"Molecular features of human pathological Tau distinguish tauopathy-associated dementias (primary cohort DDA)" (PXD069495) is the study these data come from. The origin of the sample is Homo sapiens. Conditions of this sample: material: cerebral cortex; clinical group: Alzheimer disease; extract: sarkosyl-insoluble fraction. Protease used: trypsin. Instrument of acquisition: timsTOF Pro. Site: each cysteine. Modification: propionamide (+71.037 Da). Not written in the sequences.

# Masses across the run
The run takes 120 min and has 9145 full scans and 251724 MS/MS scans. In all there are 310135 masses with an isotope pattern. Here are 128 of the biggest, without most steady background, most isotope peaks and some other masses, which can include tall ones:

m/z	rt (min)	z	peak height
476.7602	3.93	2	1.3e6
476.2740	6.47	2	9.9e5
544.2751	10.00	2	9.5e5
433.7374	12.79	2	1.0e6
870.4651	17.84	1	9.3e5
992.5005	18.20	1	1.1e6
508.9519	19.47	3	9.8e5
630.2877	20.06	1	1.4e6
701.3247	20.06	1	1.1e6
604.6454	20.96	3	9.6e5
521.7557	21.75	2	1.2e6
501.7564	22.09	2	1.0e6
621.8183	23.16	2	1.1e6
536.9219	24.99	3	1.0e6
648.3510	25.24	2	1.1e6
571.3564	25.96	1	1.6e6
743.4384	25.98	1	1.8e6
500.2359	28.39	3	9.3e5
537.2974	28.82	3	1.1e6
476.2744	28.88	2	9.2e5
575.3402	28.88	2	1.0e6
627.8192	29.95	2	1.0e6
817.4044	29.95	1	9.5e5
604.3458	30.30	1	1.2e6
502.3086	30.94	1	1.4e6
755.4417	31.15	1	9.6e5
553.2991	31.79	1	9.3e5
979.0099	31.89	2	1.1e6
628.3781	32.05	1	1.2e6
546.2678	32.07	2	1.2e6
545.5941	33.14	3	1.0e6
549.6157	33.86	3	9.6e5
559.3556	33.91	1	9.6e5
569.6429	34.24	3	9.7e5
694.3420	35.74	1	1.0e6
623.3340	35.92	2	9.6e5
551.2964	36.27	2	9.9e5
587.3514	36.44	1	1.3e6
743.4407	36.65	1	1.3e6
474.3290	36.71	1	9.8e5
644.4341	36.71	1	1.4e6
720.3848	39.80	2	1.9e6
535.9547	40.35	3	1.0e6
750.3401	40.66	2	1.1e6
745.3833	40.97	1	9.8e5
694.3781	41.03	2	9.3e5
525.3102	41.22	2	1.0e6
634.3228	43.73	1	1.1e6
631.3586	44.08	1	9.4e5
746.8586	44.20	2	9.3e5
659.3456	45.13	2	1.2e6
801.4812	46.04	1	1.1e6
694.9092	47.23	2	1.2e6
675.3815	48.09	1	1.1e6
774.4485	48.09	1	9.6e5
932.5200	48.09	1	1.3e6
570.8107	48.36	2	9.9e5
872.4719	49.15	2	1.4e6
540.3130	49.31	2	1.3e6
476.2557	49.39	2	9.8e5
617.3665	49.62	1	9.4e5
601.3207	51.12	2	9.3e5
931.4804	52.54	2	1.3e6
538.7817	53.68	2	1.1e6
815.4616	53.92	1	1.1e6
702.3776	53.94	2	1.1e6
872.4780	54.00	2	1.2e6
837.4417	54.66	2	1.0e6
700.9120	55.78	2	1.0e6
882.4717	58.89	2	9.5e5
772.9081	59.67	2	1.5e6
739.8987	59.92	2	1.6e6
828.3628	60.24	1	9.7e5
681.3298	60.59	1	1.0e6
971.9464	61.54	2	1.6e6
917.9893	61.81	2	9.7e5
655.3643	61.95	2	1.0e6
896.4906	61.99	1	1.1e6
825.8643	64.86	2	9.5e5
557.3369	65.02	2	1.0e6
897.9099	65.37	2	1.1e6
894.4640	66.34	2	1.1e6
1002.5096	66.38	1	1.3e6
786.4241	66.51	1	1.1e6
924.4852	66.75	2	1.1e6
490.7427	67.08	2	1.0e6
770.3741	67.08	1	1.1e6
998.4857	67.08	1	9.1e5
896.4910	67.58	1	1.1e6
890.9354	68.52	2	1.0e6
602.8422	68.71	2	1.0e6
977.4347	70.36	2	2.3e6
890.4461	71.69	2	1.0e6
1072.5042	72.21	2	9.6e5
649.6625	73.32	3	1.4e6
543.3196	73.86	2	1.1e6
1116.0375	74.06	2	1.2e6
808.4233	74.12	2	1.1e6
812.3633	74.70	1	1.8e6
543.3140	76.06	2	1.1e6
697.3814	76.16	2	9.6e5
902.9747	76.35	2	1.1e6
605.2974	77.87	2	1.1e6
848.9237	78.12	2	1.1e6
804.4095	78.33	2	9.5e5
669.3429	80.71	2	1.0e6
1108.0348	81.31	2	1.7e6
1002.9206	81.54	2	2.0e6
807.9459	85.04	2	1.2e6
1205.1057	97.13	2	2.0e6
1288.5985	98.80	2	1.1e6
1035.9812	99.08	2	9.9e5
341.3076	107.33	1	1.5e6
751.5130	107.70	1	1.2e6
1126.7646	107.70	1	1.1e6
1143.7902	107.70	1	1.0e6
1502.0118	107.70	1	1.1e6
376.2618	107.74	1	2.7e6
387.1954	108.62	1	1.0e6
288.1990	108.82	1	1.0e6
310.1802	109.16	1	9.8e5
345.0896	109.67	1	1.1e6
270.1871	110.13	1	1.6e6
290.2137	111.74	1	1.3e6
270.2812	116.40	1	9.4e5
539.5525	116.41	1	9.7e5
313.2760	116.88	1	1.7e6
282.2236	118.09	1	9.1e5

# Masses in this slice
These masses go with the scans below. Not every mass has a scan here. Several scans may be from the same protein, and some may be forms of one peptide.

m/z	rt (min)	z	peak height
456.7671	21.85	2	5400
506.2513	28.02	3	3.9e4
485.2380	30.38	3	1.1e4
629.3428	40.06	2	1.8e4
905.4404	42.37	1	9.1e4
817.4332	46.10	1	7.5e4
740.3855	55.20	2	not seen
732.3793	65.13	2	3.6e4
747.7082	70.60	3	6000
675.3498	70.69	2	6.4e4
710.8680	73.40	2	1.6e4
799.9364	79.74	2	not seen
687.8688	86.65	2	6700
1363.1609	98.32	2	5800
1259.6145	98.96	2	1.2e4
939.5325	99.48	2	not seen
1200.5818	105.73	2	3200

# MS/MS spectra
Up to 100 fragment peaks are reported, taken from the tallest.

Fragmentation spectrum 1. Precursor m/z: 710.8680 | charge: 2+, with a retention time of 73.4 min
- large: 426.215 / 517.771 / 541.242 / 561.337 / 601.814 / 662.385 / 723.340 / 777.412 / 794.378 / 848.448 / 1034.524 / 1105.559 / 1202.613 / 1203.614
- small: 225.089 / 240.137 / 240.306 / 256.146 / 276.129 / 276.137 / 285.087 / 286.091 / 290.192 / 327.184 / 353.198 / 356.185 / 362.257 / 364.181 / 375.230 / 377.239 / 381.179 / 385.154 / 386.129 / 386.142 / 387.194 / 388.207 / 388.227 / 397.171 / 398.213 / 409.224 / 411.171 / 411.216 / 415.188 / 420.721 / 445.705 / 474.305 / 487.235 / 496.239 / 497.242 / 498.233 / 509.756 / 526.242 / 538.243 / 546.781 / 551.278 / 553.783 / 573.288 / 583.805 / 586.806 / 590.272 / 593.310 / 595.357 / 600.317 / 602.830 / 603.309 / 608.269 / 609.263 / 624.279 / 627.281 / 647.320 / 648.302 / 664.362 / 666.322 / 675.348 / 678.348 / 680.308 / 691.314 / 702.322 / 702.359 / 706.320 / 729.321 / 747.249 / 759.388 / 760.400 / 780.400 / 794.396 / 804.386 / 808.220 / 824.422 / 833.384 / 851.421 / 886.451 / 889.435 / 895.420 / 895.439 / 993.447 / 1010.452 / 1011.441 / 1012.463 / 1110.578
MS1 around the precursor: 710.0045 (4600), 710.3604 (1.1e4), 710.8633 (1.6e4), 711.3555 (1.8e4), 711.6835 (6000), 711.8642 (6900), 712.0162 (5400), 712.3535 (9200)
What each peak is: 375.23: y3 | 474.31: y4 | 561.34: y5 | 662.39: y6 | 777.41: y7 | 848.45: y8 | 1034.52: y9 | 517.77: y9++ | 1105.56: y10 | 1202.61: y11 | 601.81: y11++ | 675.35: y12++ | 573.29: b5 | 702.36: precursor-NH3++ | 426.22: internal-PAWA | 541.24: internal-PAWAD | 1203.61: y11 iso1
Peptide candidates: {"AFPAWADTSVLSR": 0.99}
From: Methylmalonate-semialdehyde/malonate-semialdehyde dehydrogenase [acylating], mitochondrial (ALDH6A1, Q02252)

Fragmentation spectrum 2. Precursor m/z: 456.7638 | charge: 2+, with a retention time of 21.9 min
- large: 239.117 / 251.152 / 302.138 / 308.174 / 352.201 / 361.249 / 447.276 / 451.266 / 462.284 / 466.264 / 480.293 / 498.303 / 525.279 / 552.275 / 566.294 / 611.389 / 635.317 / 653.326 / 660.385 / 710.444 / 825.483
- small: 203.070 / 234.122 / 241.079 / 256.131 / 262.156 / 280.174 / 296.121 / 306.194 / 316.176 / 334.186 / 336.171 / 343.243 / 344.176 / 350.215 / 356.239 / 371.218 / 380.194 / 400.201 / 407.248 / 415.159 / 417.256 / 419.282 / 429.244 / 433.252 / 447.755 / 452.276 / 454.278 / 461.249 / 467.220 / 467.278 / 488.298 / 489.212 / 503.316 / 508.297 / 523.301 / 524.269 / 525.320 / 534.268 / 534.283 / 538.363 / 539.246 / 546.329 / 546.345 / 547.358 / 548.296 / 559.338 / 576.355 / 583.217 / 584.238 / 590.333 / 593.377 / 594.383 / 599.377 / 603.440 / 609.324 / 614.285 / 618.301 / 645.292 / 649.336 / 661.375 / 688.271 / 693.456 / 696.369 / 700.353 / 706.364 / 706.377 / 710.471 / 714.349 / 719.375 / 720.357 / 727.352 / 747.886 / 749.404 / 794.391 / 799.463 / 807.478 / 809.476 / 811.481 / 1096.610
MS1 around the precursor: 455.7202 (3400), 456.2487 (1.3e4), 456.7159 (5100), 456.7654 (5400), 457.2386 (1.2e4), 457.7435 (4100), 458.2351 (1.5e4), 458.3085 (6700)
What each peak is: 361.25: y3 | 498.30: y4 | 611.39: y5 | 306.19: y5++ | 710.44: y6 | 825.48: y7 | 203.07: b2 | 302.14: b3 | 552.28: b5 | 653.33: b6 | 480.29: y4-H2O | 593.38: y5-H2O | 807.48: y7-H2O | 534.27: b5-H2O | 635.32: b6-H2O | 447.76: precursor-H2O++ | 451.27: internal-VLHT
Peptide candidates: {"SDVLHTIK": 0.99}
From: 1-phosphatidylinositol 4,5-bisphosphate phosphodiesterase gamma-1 (PLCG1, P19174)

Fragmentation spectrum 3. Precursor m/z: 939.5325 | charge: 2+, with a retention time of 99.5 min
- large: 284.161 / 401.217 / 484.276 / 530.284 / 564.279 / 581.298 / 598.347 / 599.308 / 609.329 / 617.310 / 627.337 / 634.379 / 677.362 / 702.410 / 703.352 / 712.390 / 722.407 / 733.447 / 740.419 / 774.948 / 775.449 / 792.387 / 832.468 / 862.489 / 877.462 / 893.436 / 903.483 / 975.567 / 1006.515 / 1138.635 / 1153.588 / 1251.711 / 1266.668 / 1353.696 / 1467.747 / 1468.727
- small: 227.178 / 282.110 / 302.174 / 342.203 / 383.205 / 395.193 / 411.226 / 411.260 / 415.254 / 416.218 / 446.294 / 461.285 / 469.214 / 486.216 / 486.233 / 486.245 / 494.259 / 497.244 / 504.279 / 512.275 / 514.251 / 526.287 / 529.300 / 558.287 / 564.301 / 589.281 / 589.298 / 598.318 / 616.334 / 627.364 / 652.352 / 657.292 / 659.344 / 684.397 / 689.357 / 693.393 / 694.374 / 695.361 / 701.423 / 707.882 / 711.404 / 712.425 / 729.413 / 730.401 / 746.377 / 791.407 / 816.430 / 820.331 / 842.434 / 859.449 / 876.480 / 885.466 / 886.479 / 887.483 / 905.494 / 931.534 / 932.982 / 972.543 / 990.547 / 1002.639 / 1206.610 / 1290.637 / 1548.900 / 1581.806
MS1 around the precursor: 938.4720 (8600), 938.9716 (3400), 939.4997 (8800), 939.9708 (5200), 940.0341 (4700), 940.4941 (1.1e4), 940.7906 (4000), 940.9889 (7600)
What each peak is: 446.29: y4 | 634.38: y6 | 733.45: y7 | 862.49: y8 | 975.57: y9 | 1138.64: y10 | 1251.71: y11 | 1548.90: y14 | 774.95: y14++ | 832.47: y15++ | 514.25: b5 | 627.34: b6 | 740.42: b7 | 903.48: b8 | 609.33: b6-H2O | 722.41: b7-H2O | 885.47: b8-H2O | 302.17: a3 | 712.43: a7 | 342.20: internal-LEV | 411.26: internal-PSLL | 775.45: y14++ iso1
Peptide candidates: {"LTDPSLLYLEVSTLVSK": 0.99}
From: Exocyst complex component 3 (EXOC3, O60645)

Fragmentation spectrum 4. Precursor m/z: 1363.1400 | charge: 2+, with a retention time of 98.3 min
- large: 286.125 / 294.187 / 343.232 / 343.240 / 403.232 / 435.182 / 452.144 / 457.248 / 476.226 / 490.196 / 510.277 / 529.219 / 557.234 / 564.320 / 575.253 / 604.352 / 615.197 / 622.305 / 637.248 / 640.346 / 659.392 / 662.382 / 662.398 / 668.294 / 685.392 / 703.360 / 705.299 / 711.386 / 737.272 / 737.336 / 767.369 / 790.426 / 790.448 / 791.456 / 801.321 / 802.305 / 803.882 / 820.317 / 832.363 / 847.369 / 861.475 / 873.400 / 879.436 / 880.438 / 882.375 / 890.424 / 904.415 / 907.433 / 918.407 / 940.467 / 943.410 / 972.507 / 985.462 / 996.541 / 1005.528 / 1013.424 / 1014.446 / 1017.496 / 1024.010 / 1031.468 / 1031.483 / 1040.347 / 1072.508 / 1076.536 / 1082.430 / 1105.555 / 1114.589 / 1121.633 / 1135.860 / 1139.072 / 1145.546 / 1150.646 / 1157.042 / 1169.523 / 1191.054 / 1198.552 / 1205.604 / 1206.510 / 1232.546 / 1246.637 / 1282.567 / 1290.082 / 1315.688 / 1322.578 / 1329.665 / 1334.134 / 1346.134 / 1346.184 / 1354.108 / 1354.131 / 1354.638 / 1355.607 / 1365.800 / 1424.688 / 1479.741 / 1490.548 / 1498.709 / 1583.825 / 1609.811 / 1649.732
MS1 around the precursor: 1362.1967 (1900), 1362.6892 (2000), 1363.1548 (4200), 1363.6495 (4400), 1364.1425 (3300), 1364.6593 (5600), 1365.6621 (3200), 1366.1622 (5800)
What each peak is: 343.23: y3 | 662.38: y6 | 790.45: y7 | 861.48: y8 | 1121.63: y10 | 767.37: b6 | 882.38: b7 | 1013.42: b8 | 1354.13: precursor-H2O++ | 1354.64: precursor-NH3++
Peptide candidates: {"FVVYEEDMFSDQNFLAQATFPVK": 0.90}
From: 1-phosphatidylinositol 4,5-bisphosphate phosphodiesterase gamma-1 (PLCG1, P19174)

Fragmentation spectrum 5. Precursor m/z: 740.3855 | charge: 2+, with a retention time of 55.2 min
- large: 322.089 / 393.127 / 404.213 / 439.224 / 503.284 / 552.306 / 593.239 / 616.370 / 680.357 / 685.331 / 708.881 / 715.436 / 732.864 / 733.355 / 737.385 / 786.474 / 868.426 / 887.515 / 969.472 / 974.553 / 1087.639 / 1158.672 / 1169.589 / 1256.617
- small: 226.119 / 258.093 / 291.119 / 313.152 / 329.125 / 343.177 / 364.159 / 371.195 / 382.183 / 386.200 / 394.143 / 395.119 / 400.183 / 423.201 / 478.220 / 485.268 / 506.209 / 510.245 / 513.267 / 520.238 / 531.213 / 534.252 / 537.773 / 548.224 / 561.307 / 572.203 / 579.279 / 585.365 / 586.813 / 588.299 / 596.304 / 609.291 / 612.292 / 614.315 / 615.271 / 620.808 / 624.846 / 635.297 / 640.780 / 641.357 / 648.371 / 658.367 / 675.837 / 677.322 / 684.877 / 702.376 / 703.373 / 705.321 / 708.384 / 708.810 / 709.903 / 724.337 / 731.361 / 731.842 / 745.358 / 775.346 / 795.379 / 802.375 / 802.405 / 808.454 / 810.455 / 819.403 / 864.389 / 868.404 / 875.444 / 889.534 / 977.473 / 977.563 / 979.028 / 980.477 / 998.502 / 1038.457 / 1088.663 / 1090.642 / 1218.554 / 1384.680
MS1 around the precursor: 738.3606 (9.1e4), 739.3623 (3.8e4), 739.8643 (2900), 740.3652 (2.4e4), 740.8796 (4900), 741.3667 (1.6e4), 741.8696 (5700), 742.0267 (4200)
What each peak is: 404.21: y4 | 503.28: y5 | 616.37: y6 | 715.44: y7 | 786.47: y8 | 887.52: y9 | 974.55: y10 | 1087.64: y11 | 1158.67: y12 | 322.09: b2 | 393.13: b3 | 506.21: b4 | 593.24: b5 | 864.39: b8 | 977.47: b9 | 386.20: y4-H2O | 485.27: y5-H2O | 258.09: b2-CH4SO | 329.13: b3-CH4SO | 708.38: precursor-CH4SO++
Peptide candidates: {"CM(ox)ALSTAVLVGEAK": 0.99}
From: Methylmalonate-semialdehyde/malonate-semialdehyde dehydrogenase [acylating], mitochondrial (ALDH6A1, Q02252)

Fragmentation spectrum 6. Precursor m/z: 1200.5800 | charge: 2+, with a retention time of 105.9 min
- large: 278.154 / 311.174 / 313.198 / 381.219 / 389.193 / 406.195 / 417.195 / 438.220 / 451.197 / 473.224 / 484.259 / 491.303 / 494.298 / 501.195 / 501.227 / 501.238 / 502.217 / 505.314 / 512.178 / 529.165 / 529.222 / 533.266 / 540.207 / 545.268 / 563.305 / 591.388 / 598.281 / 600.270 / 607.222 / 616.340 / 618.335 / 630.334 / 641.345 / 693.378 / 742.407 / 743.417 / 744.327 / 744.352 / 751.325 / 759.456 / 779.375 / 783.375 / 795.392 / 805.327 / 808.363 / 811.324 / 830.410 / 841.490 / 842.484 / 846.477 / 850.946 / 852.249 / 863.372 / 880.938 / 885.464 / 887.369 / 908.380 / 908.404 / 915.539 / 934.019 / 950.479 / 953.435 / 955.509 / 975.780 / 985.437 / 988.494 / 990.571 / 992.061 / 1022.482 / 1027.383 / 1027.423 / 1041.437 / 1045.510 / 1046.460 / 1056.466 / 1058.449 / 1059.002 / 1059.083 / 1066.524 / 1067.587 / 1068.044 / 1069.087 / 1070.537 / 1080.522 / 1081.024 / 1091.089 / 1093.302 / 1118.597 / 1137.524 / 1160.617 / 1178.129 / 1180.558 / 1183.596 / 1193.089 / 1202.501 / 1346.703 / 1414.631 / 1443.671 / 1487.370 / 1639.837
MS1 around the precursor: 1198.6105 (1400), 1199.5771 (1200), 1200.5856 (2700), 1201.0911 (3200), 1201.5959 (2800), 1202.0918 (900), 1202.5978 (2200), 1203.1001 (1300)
What each peak is: 381.22: y3 | 494.30: y4 | 742.41: y6 | 841.49: y7 | 1639.84: y13 | 950.48: y15++ | 501.23: b4 | 598.28: b5 | 908.40: b7 | 1070.54: y17-H2O++ | 473.22: a4
Peptide candidates: {"EIEEPYFFLDEFVTFLFSK": 0.90}
From: 1-phosphatidylinositol 4,5-bisphosphate phosphodiesterase gamma-1 (PLCG1, P19174)

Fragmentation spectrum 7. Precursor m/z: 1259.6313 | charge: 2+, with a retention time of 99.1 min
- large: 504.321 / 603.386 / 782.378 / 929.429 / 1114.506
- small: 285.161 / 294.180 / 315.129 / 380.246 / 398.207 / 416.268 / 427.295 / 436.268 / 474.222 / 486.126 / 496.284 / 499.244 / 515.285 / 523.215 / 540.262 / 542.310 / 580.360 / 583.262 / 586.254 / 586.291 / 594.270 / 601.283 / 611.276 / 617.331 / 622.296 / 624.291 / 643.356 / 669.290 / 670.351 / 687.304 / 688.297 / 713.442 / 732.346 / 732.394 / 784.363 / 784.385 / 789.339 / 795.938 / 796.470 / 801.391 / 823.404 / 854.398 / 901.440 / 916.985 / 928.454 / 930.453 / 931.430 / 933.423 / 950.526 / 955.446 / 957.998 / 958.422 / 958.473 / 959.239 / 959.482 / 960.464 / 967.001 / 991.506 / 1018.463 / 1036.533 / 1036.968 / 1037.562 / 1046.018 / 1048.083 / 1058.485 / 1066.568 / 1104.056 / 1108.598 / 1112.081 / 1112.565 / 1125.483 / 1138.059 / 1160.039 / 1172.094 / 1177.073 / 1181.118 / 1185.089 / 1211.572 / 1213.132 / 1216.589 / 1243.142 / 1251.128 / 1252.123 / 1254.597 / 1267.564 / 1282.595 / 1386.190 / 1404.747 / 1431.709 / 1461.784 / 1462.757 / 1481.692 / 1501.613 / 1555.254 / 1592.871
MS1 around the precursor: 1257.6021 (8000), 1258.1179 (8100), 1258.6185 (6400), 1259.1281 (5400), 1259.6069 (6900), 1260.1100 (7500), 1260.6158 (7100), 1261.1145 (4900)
What each peak is: 294.18: y2 | 504.32: y4 | 603.39: y5 | 950.53: y8 | 1037.56: y9 | 1108.60: y10 | 1404.75: y13 | 1461.78: y14 | 967.00: y18++ | 586.25: b5 | 687.30: b6 | 929.43: b8 | 1114.51: b10 | 1211.57: b11 | 1282.60: b12 | 1481.69: b14 | 958.00: y18-H2O++ | 669.29: b6-H2O | 782.38: b7-H2O | 1254.60: a12 | 1251.13: precursor-NH3++ | 315.13: internal-EQG
Peptide candidates: {"(pyro)-QTIMETLEQGPAQASPSYVPLFK": 0.99}
From: Exocyst complex component 3 (EXOC3, O60645)

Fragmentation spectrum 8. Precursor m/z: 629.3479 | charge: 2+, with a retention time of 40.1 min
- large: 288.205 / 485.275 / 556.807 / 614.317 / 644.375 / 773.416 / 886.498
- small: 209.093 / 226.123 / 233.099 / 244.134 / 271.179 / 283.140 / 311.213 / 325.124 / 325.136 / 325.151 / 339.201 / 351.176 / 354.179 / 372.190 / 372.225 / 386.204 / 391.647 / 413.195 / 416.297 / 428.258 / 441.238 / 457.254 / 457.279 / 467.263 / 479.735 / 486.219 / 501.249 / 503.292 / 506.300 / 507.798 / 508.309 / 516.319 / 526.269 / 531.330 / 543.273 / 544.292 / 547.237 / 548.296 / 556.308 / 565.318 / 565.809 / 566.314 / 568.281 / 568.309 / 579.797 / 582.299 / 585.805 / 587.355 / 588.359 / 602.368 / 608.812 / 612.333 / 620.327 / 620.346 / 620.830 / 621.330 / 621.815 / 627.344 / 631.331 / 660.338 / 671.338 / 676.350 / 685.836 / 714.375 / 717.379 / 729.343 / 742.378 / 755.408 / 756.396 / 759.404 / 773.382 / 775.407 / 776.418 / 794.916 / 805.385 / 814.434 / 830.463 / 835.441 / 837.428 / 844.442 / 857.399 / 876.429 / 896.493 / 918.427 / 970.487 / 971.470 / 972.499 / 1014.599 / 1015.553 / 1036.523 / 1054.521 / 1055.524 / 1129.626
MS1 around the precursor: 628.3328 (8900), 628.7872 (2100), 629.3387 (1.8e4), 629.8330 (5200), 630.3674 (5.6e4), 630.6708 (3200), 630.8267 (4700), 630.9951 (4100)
What each peak is: 288.21: y2 | 516.32: y4 | 587.36: y5 | 644.38: y6 | 773.42: y7 | 886.50: y8 | 1014.60: y9 | 507.80: y9++ | 1129.63: y10 | 565.32: y10++ | 372.19: b4 | 485.28: b5 | 614.32: b6 | 671.34: b7 | 742.38: b8 | 970.49: b10 | 271.18: y2-NH3 | 386.20: y3-NH3 | 627.34: y6-NH3 | 755.41: y7-H2O | 756.40: y7-NH3 | 556.31: y10-H2O++ | 556.81: y10-NH3++ | 354.18: b4-H2O | 467.26: b5-H2O | 457.28: a5 | 620.35: precursor-H2O++ | 620.83: precursor-NH3++ | 621.33: precursor-NH3++ iso1
Peptide candidates: {"GADKIEGAIDIR": 0.99}
From: 1-phosphatidylinositol 4,5-bisphosphate phosphodiesterase gamma-1 (PLCG1, P19174)

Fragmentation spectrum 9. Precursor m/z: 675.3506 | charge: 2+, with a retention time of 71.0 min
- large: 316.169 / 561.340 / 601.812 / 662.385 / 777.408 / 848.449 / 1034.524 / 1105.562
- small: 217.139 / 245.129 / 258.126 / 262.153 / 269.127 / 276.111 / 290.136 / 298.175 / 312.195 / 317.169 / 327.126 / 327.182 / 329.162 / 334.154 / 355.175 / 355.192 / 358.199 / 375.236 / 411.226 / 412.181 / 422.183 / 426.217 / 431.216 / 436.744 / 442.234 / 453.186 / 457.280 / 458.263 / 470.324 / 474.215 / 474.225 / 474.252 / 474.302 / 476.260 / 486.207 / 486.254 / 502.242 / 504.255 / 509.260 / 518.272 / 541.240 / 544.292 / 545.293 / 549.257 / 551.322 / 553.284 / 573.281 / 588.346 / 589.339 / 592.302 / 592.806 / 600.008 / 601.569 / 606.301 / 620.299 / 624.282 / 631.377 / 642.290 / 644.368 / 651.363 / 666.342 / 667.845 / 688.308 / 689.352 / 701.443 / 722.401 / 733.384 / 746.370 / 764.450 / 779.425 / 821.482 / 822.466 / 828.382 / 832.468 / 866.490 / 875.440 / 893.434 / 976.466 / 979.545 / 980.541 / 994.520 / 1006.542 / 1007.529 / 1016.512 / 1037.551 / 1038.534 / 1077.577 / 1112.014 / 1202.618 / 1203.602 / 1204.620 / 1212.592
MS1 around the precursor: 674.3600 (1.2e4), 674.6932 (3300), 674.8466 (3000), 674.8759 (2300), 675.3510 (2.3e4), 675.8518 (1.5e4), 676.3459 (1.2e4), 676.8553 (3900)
Compared with scan 1, this peptide measures about 71.03 Da lighter. Shared peaks include that scan's y5, y6, y7, y8, y9, y10, y11 and y11++. Shifted by that mass: scan 1's b5 to 502.24 (b4 here).
What each peak is: 262.15: y2 | 375.24: y3 | 474.30: y4 | 561.34: y5 | 662.39: y6 | 777.41: y7 | 848.45: y8 | 1034.52: y9 | 1105.56: y10 | 553.28: y10++ | 1202.62: y11 | 601.81: y11++ | 245.13: b2 | 316.17: b3 | 502.24: b4 | 573.28: b5 | 688.31: b6 | 457.28: y4-NH3 | 644.37: y6-H2O | 1016.51: y9-H2O | 509.26: y9-NH3++ | 592.81: y11-H2O++ | 474.25: a4 | 666.34: precursor-H2O++ | 258.13: internal-AW | 329.16: internal-AWA | 355.18: internal-PAW | 426.22: internal-PAWA | 541.24: internal-PAWAD | 642.29: internal-PAWADT
Peptide candidates: {"FPAWADTSVLSR": 0.99}
From: Methylmalonate-semialdehyde/malonate-semialdehyde dehydrogenase [acylating], mitochondrial (ALDH6A1, Q02252)

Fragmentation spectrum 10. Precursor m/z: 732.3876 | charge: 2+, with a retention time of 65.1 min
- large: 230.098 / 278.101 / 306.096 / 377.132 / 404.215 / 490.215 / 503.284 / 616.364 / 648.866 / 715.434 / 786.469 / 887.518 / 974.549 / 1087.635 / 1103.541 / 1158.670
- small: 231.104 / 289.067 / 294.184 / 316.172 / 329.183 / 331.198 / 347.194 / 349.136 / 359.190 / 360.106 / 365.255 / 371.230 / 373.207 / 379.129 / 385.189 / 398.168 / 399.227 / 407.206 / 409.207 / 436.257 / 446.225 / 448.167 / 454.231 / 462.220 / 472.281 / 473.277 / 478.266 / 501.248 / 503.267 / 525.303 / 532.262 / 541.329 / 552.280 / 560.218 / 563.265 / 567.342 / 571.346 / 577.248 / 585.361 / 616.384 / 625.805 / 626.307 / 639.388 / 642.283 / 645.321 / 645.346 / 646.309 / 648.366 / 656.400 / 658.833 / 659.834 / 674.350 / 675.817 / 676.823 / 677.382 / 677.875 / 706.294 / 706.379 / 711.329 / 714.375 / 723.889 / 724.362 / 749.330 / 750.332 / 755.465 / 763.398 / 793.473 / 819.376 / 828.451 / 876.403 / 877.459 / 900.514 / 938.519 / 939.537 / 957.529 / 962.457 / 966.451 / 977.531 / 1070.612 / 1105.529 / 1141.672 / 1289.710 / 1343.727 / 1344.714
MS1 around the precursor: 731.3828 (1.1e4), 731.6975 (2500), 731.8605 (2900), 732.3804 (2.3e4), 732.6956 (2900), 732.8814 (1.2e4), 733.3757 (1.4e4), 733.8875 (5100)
Compared with scan 5, the neutral mass is about 16.00 Da lighter. The peaks in common include that scan's y5, y6, y7, y8, y9, y10, y11 and y12. Moved by the same mass: that scan's b2 to 306.10, b3 to 377.13, b4 to 490.22, b5 to 577.25.
What each peak is: 347.19: y3 | 404.22: y4 | 503.28: y5 | 616.36: y6 | 715.43: y7 | 786.47: y8 | 887.52: y9 | 974.55: y10 | 1087.64: y11 | 1158.67: y12 | 1289.71: y13 | 306.10: b2 | 377.13: b3 | 490.22: b4 | 577.25: b5 | 749.33: b7 | 329.18: y3-H2O | 957.53: y10-NH3 | 1070.61: y11-NH3 | 278.10: a2 | 349.14: a3 | 462.22: a4 | 359.19: internal-STAV | 373.21: internal-ALST | 399.23: internal-LVGE
Peptide candidates: {"CMALSTAVLVGEAK": 0.99}
From: Methylmalonate-semialdehyde/malonate-semialdehyde dehydrogenase [acylating], mitochondrial (ALDH6A1, Q02252)
Likely interfering peptide: LPCIFICENNR/2 at m/z 732.37, with 385.19: b3 | 645.35: b5 | 706.29: y5 | 819.38: y6 | 966.45: y7

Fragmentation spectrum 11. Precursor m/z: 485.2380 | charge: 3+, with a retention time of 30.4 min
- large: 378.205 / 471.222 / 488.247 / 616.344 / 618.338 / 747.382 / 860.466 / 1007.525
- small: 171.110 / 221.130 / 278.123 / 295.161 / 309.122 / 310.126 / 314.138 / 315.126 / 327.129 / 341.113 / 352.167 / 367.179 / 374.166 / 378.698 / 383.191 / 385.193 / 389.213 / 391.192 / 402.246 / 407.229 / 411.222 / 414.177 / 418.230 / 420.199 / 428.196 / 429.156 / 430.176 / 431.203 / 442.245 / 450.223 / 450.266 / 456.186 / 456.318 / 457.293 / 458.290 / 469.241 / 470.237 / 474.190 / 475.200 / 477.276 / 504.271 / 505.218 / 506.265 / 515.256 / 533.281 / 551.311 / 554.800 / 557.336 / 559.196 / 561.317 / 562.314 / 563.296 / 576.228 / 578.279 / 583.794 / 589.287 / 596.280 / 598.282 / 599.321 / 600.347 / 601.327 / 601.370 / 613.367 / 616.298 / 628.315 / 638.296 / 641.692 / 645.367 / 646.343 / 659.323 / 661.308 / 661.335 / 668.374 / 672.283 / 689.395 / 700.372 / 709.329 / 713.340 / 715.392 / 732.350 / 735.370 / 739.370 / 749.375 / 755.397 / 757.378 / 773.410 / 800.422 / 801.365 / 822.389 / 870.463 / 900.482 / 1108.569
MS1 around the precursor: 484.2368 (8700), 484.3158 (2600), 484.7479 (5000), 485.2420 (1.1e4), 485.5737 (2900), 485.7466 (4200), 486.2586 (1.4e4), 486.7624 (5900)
What each peak is: 391.19: y3 | 488.25: y4 | 616.34: y5 | 747.38: y6 | 860.47: y7 | 1007.53: y8 | 504.27: y8++ | 1108.57: y9 | 554.80: y9++ | 374.17: y3-NH3 | 470.24: y4-H2O | 471.22: y4-NH3 | 599.32: y5-NH3 | 429.16: b4-H2O | 576.23: b5-H2O
Peptide candidates: {"CGNTFLMKPSER": 0.99}
From: Methylmalonate-semialdehyde/malonate-semialdehyde dehydrogenase [acylating], mitochondrial (ALDH6A1, Q02252)

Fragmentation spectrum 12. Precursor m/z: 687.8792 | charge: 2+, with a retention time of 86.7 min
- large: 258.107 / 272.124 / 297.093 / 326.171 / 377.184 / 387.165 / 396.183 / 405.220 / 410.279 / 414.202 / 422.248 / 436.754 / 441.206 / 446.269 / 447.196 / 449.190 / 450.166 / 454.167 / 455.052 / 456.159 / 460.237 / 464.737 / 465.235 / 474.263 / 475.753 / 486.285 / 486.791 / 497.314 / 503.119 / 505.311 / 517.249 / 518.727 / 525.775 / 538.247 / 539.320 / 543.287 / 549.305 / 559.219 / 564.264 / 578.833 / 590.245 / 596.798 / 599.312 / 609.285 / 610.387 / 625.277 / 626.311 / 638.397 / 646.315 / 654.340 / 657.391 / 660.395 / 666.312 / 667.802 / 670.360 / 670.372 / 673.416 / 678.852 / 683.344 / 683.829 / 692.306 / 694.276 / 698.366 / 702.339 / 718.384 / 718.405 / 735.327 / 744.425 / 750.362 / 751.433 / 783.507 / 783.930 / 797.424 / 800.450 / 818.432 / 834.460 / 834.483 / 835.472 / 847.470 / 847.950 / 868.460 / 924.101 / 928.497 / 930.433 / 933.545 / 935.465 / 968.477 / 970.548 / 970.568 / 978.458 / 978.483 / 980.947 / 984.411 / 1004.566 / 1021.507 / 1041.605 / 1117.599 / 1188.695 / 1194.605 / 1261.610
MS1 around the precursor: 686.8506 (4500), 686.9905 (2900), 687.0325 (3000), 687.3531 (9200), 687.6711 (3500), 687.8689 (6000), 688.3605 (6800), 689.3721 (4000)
What each peak is: 673.42: y5 | 970.57: y8 | 1041.61: y9 | 1188.70: y10 | 702.34: b7 | 543.29: y4-NH3 | 387.17: b4-H2O | 797.42: b8-H2O
Peptide candidates: {"ADFAPSLLQVWK": 0.45}
From: Regulator of nonsense transcripts 2 (UPF2, Q9HAU5), if the peptide is right

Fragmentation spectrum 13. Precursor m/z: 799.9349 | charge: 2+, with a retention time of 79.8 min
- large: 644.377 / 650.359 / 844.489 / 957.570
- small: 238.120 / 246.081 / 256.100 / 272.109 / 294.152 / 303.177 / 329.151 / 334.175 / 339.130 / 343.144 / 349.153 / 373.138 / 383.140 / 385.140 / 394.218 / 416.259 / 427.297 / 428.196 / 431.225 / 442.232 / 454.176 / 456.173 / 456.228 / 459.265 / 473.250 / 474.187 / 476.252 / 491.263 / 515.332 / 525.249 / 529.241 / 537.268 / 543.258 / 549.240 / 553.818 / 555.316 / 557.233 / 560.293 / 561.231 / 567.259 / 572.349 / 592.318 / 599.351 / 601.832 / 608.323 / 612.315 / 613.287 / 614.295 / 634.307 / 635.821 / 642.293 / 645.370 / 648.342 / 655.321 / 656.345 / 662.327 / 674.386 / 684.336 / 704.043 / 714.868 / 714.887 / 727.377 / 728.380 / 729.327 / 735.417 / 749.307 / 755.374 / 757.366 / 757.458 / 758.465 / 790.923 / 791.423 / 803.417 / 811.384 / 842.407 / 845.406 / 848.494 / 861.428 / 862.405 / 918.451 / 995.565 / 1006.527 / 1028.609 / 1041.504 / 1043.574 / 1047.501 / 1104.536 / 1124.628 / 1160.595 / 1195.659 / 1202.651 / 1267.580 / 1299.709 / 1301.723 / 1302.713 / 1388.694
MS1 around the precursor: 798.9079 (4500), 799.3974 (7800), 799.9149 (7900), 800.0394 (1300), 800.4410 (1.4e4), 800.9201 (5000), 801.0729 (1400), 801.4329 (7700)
What each peak is: 303.18: y3 | 416.26: y4 | 515.33: y5 | 644.38: y6 | 757.46: y7 | 844.49: y8 | 957.57: y9 | 1028.61: y10 | 1202.65: y11 | 601.83: y11++ | 1299.71: y12 | 650.36: y12++ | 714.89: y13++ | 642.29: b6 | 755.37: b7 | 842.41: b8 | 614.30: a6 | 727.38: a7 | 790.92: precursor-H2O++ | 791.42: precursor-NH3++ | 343.14: internal-PCA | 456.23: internal-PCAI | 543.26: internal-PCAIS | 656.35: internal-PCAISI
Peptide candidates: {"GLEPCAISIEVLGAR": 0.99}
From: 1-phosphatidylinositol 4,5-bisphosphate phosphodiesterase gamma-1 (PLCG1, P19174)

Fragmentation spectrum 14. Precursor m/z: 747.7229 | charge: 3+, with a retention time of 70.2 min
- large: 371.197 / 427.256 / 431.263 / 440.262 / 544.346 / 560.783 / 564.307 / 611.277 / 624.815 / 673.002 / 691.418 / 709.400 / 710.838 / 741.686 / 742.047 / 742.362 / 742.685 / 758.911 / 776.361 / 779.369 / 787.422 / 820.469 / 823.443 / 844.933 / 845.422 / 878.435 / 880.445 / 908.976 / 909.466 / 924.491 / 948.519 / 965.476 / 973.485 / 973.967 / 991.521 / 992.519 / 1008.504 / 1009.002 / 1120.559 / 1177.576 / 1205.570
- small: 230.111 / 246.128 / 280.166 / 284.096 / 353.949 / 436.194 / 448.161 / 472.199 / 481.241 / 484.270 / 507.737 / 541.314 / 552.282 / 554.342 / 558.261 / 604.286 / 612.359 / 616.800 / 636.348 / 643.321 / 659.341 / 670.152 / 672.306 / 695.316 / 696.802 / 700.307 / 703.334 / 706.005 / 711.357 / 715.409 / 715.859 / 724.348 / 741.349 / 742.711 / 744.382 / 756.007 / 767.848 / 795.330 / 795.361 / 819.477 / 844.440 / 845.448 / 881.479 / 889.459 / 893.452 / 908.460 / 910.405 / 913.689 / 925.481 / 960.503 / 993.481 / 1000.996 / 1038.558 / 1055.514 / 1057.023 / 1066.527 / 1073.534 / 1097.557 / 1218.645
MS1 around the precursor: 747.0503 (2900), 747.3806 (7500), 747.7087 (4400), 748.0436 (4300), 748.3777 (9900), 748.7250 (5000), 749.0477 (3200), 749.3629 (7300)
What each peak is: 440.26: y4 | 541.31: y5 | 709.40: y7 | 823.44: y8 | 924.49: y9 | 1057.02: y20++ | 776.36: b7 | 1073.53: b10 | 1055.51: b10-H2O | 742.05: precursor-NH3+++
Peptide candidates: {"KSDCTGLPLSMLTNPATPPAR": 0.90}
From: PiggyBac transposable element-derived protein 5 (PGBD5, Q8N414)

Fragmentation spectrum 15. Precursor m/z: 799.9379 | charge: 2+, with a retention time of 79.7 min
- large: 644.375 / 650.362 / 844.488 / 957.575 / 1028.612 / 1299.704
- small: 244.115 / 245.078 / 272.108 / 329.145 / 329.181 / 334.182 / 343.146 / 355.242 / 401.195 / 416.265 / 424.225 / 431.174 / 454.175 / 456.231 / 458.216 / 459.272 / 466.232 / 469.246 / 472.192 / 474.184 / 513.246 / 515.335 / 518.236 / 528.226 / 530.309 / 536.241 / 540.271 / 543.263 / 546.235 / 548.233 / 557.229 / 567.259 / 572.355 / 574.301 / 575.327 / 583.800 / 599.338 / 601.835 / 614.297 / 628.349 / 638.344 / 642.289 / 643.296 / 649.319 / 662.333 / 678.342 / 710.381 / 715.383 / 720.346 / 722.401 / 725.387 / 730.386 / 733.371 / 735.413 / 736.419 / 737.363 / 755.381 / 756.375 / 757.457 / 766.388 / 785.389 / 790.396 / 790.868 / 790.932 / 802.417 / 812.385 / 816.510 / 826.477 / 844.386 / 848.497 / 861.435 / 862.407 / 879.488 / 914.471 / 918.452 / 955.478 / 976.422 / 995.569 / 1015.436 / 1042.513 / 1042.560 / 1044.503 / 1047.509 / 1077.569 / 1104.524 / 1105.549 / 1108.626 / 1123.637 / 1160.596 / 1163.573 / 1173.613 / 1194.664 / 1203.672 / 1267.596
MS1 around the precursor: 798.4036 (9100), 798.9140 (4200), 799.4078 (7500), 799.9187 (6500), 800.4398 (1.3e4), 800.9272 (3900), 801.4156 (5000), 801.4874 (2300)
The same precursor as scan 13 and at about the same time. Recurring here: scan 13's y6, y7, y8, y9, y10, y11++, y12 and y12++.
What each peak is: 416.27: y4 | 515.34: y5 | 644.38: y6 | 757.46: y7 | 844.49: y8 | 957.58: y9 | 1028.61: y10 | 601.84: y11++ | 1299.70: y12 | 650.36: y12++ | 642.29: b6 | 755.38: b7 | 955.48: b9 | 826.48: y8-H2O | 737.36: b7-H2O | 614.30: a6 | 790.93: precursor-H2O++ | 272.11: internal-PC | 343.15: internal-PCA | 456.23: internal-PCAI | 543.26: internal-PCAIS
Peptide candidates: {"GLEPCAISIEVLGAR": 0.99}
From: 1-phosphatidylinositol 4,5-bisphosphate phosphodiesterase gamma-1 (PLCG1, P19174)

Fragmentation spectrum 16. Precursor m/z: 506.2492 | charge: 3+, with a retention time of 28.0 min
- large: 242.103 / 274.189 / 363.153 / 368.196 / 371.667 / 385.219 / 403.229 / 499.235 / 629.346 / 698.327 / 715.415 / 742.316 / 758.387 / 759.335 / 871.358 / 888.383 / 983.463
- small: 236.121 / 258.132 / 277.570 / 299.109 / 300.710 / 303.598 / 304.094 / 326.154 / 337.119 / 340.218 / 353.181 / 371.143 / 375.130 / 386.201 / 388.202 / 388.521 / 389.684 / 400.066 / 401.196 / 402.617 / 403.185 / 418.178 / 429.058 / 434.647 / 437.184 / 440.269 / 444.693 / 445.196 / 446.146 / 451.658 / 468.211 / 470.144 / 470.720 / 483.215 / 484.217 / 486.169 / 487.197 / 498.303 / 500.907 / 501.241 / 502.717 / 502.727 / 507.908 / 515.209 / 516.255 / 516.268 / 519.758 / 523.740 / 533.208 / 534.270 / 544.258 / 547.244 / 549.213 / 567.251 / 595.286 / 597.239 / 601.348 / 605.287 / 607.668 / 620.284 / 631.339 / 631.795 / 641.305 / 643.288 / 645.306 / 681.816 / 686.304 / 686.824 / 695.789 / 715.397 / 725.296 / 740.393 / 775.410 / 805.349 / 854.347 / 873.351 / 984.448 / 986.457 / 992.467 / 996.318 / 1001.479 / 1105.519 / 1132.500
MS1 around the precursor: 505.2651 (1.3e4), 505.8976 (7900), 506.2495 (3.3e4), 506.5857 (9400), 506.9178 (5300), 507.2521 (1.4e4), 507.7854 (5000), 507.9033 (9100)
What each peak is: 516.27: y4 | 629.35: y5 | 544.26: y10++ | 888.38: b9 | 444.69: b9++ | 1001.48: b10 | 501.24: b10++ | 643.29: b12++ | 499.24: y4-NH3 | 740.39: y6-NH3 | 742.32: b8-H2O | 871.36: b9-NH3 | 983.46: b10-H2O | 984.45: b10-NH3 | 386.20: internal-SGQL
Peptide candidates: {"ERGSDASGQLFHGR": 0.85}
From: 1-phosphatidylinositol 4,5-bisphosphate phosphodiesterase gamma-1 (PLCG1, P19174)

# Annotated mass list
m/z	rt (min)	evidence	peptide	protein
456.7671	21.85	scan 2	SDVLHTIK	PLCG1
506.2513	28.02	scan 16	ERGSDASGQLFHGR	PLCG1
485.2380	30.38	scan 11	CGNTFLMKPSER	ALDH6A1
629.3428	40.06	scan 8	GADKIEGAIDIR	PLCG1
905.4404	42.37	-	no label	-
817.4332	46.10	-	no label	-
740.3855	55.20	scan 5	CM(ox)ALSTAVLVGEAK	ALDH6A1
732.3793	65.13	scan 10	CMALSTAVLVGEAK	ALDH6A1
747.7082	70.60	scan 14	KSDCTGLPLSMLTNPATPPAR	PGBD5
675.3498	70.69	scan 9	FPAWADTSVLSR	ALDH6A1
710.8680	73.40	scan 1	AFPAWADTSVLSR	ALDH6A1
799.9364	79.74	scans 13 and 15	GLEPCAISIEVLGAR	PLCG1
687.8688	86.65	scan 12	ADFAPSLLQVWK (only a guess)	UPF2, if the peptide is right
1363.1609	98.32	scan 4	FVVYEEDMFSDQNFLAQATFPVK	PLCG1
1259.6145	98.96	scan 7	(pyro)-QTIMETLEQGPAQASPSYVPLFK	EXOC3
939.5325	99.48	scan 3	LTDPSLLYLEVSTLVSK	EXOC3
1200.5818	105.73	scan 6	EIEEPYFFLDEFVTFLFSK	PLCG1

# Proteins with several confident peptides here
- Scans 1, 5, 9, 10 and 11: 4 peptides of Methylmalonate-semialdehyde/malonate-semialdehyde dehydrogenase [acylating], mitochondrial (ALDH6A1, Q02252). These scans cover residues 89-101, 202-213 and 317-330 of its 535 residues.
- Scans 2, 4, 6, 8, 13, 15 and 16: 6 peptides of 1-phosphatidylinositol 4,5-bisphosphate phosphodiesterase gamma-1 (PLCG1, P19174). These scans cover residues 65-76, 287-305, 391-398, 1084-1098, 1159-1181 and 1230-1243 of its 1290 residues.
- Scans 3 and 7: 2 peptides of Exocyst complex component 3 (EXOC3, O60645). These scans cover residues 668-684 and 709-731 of its 745 residues.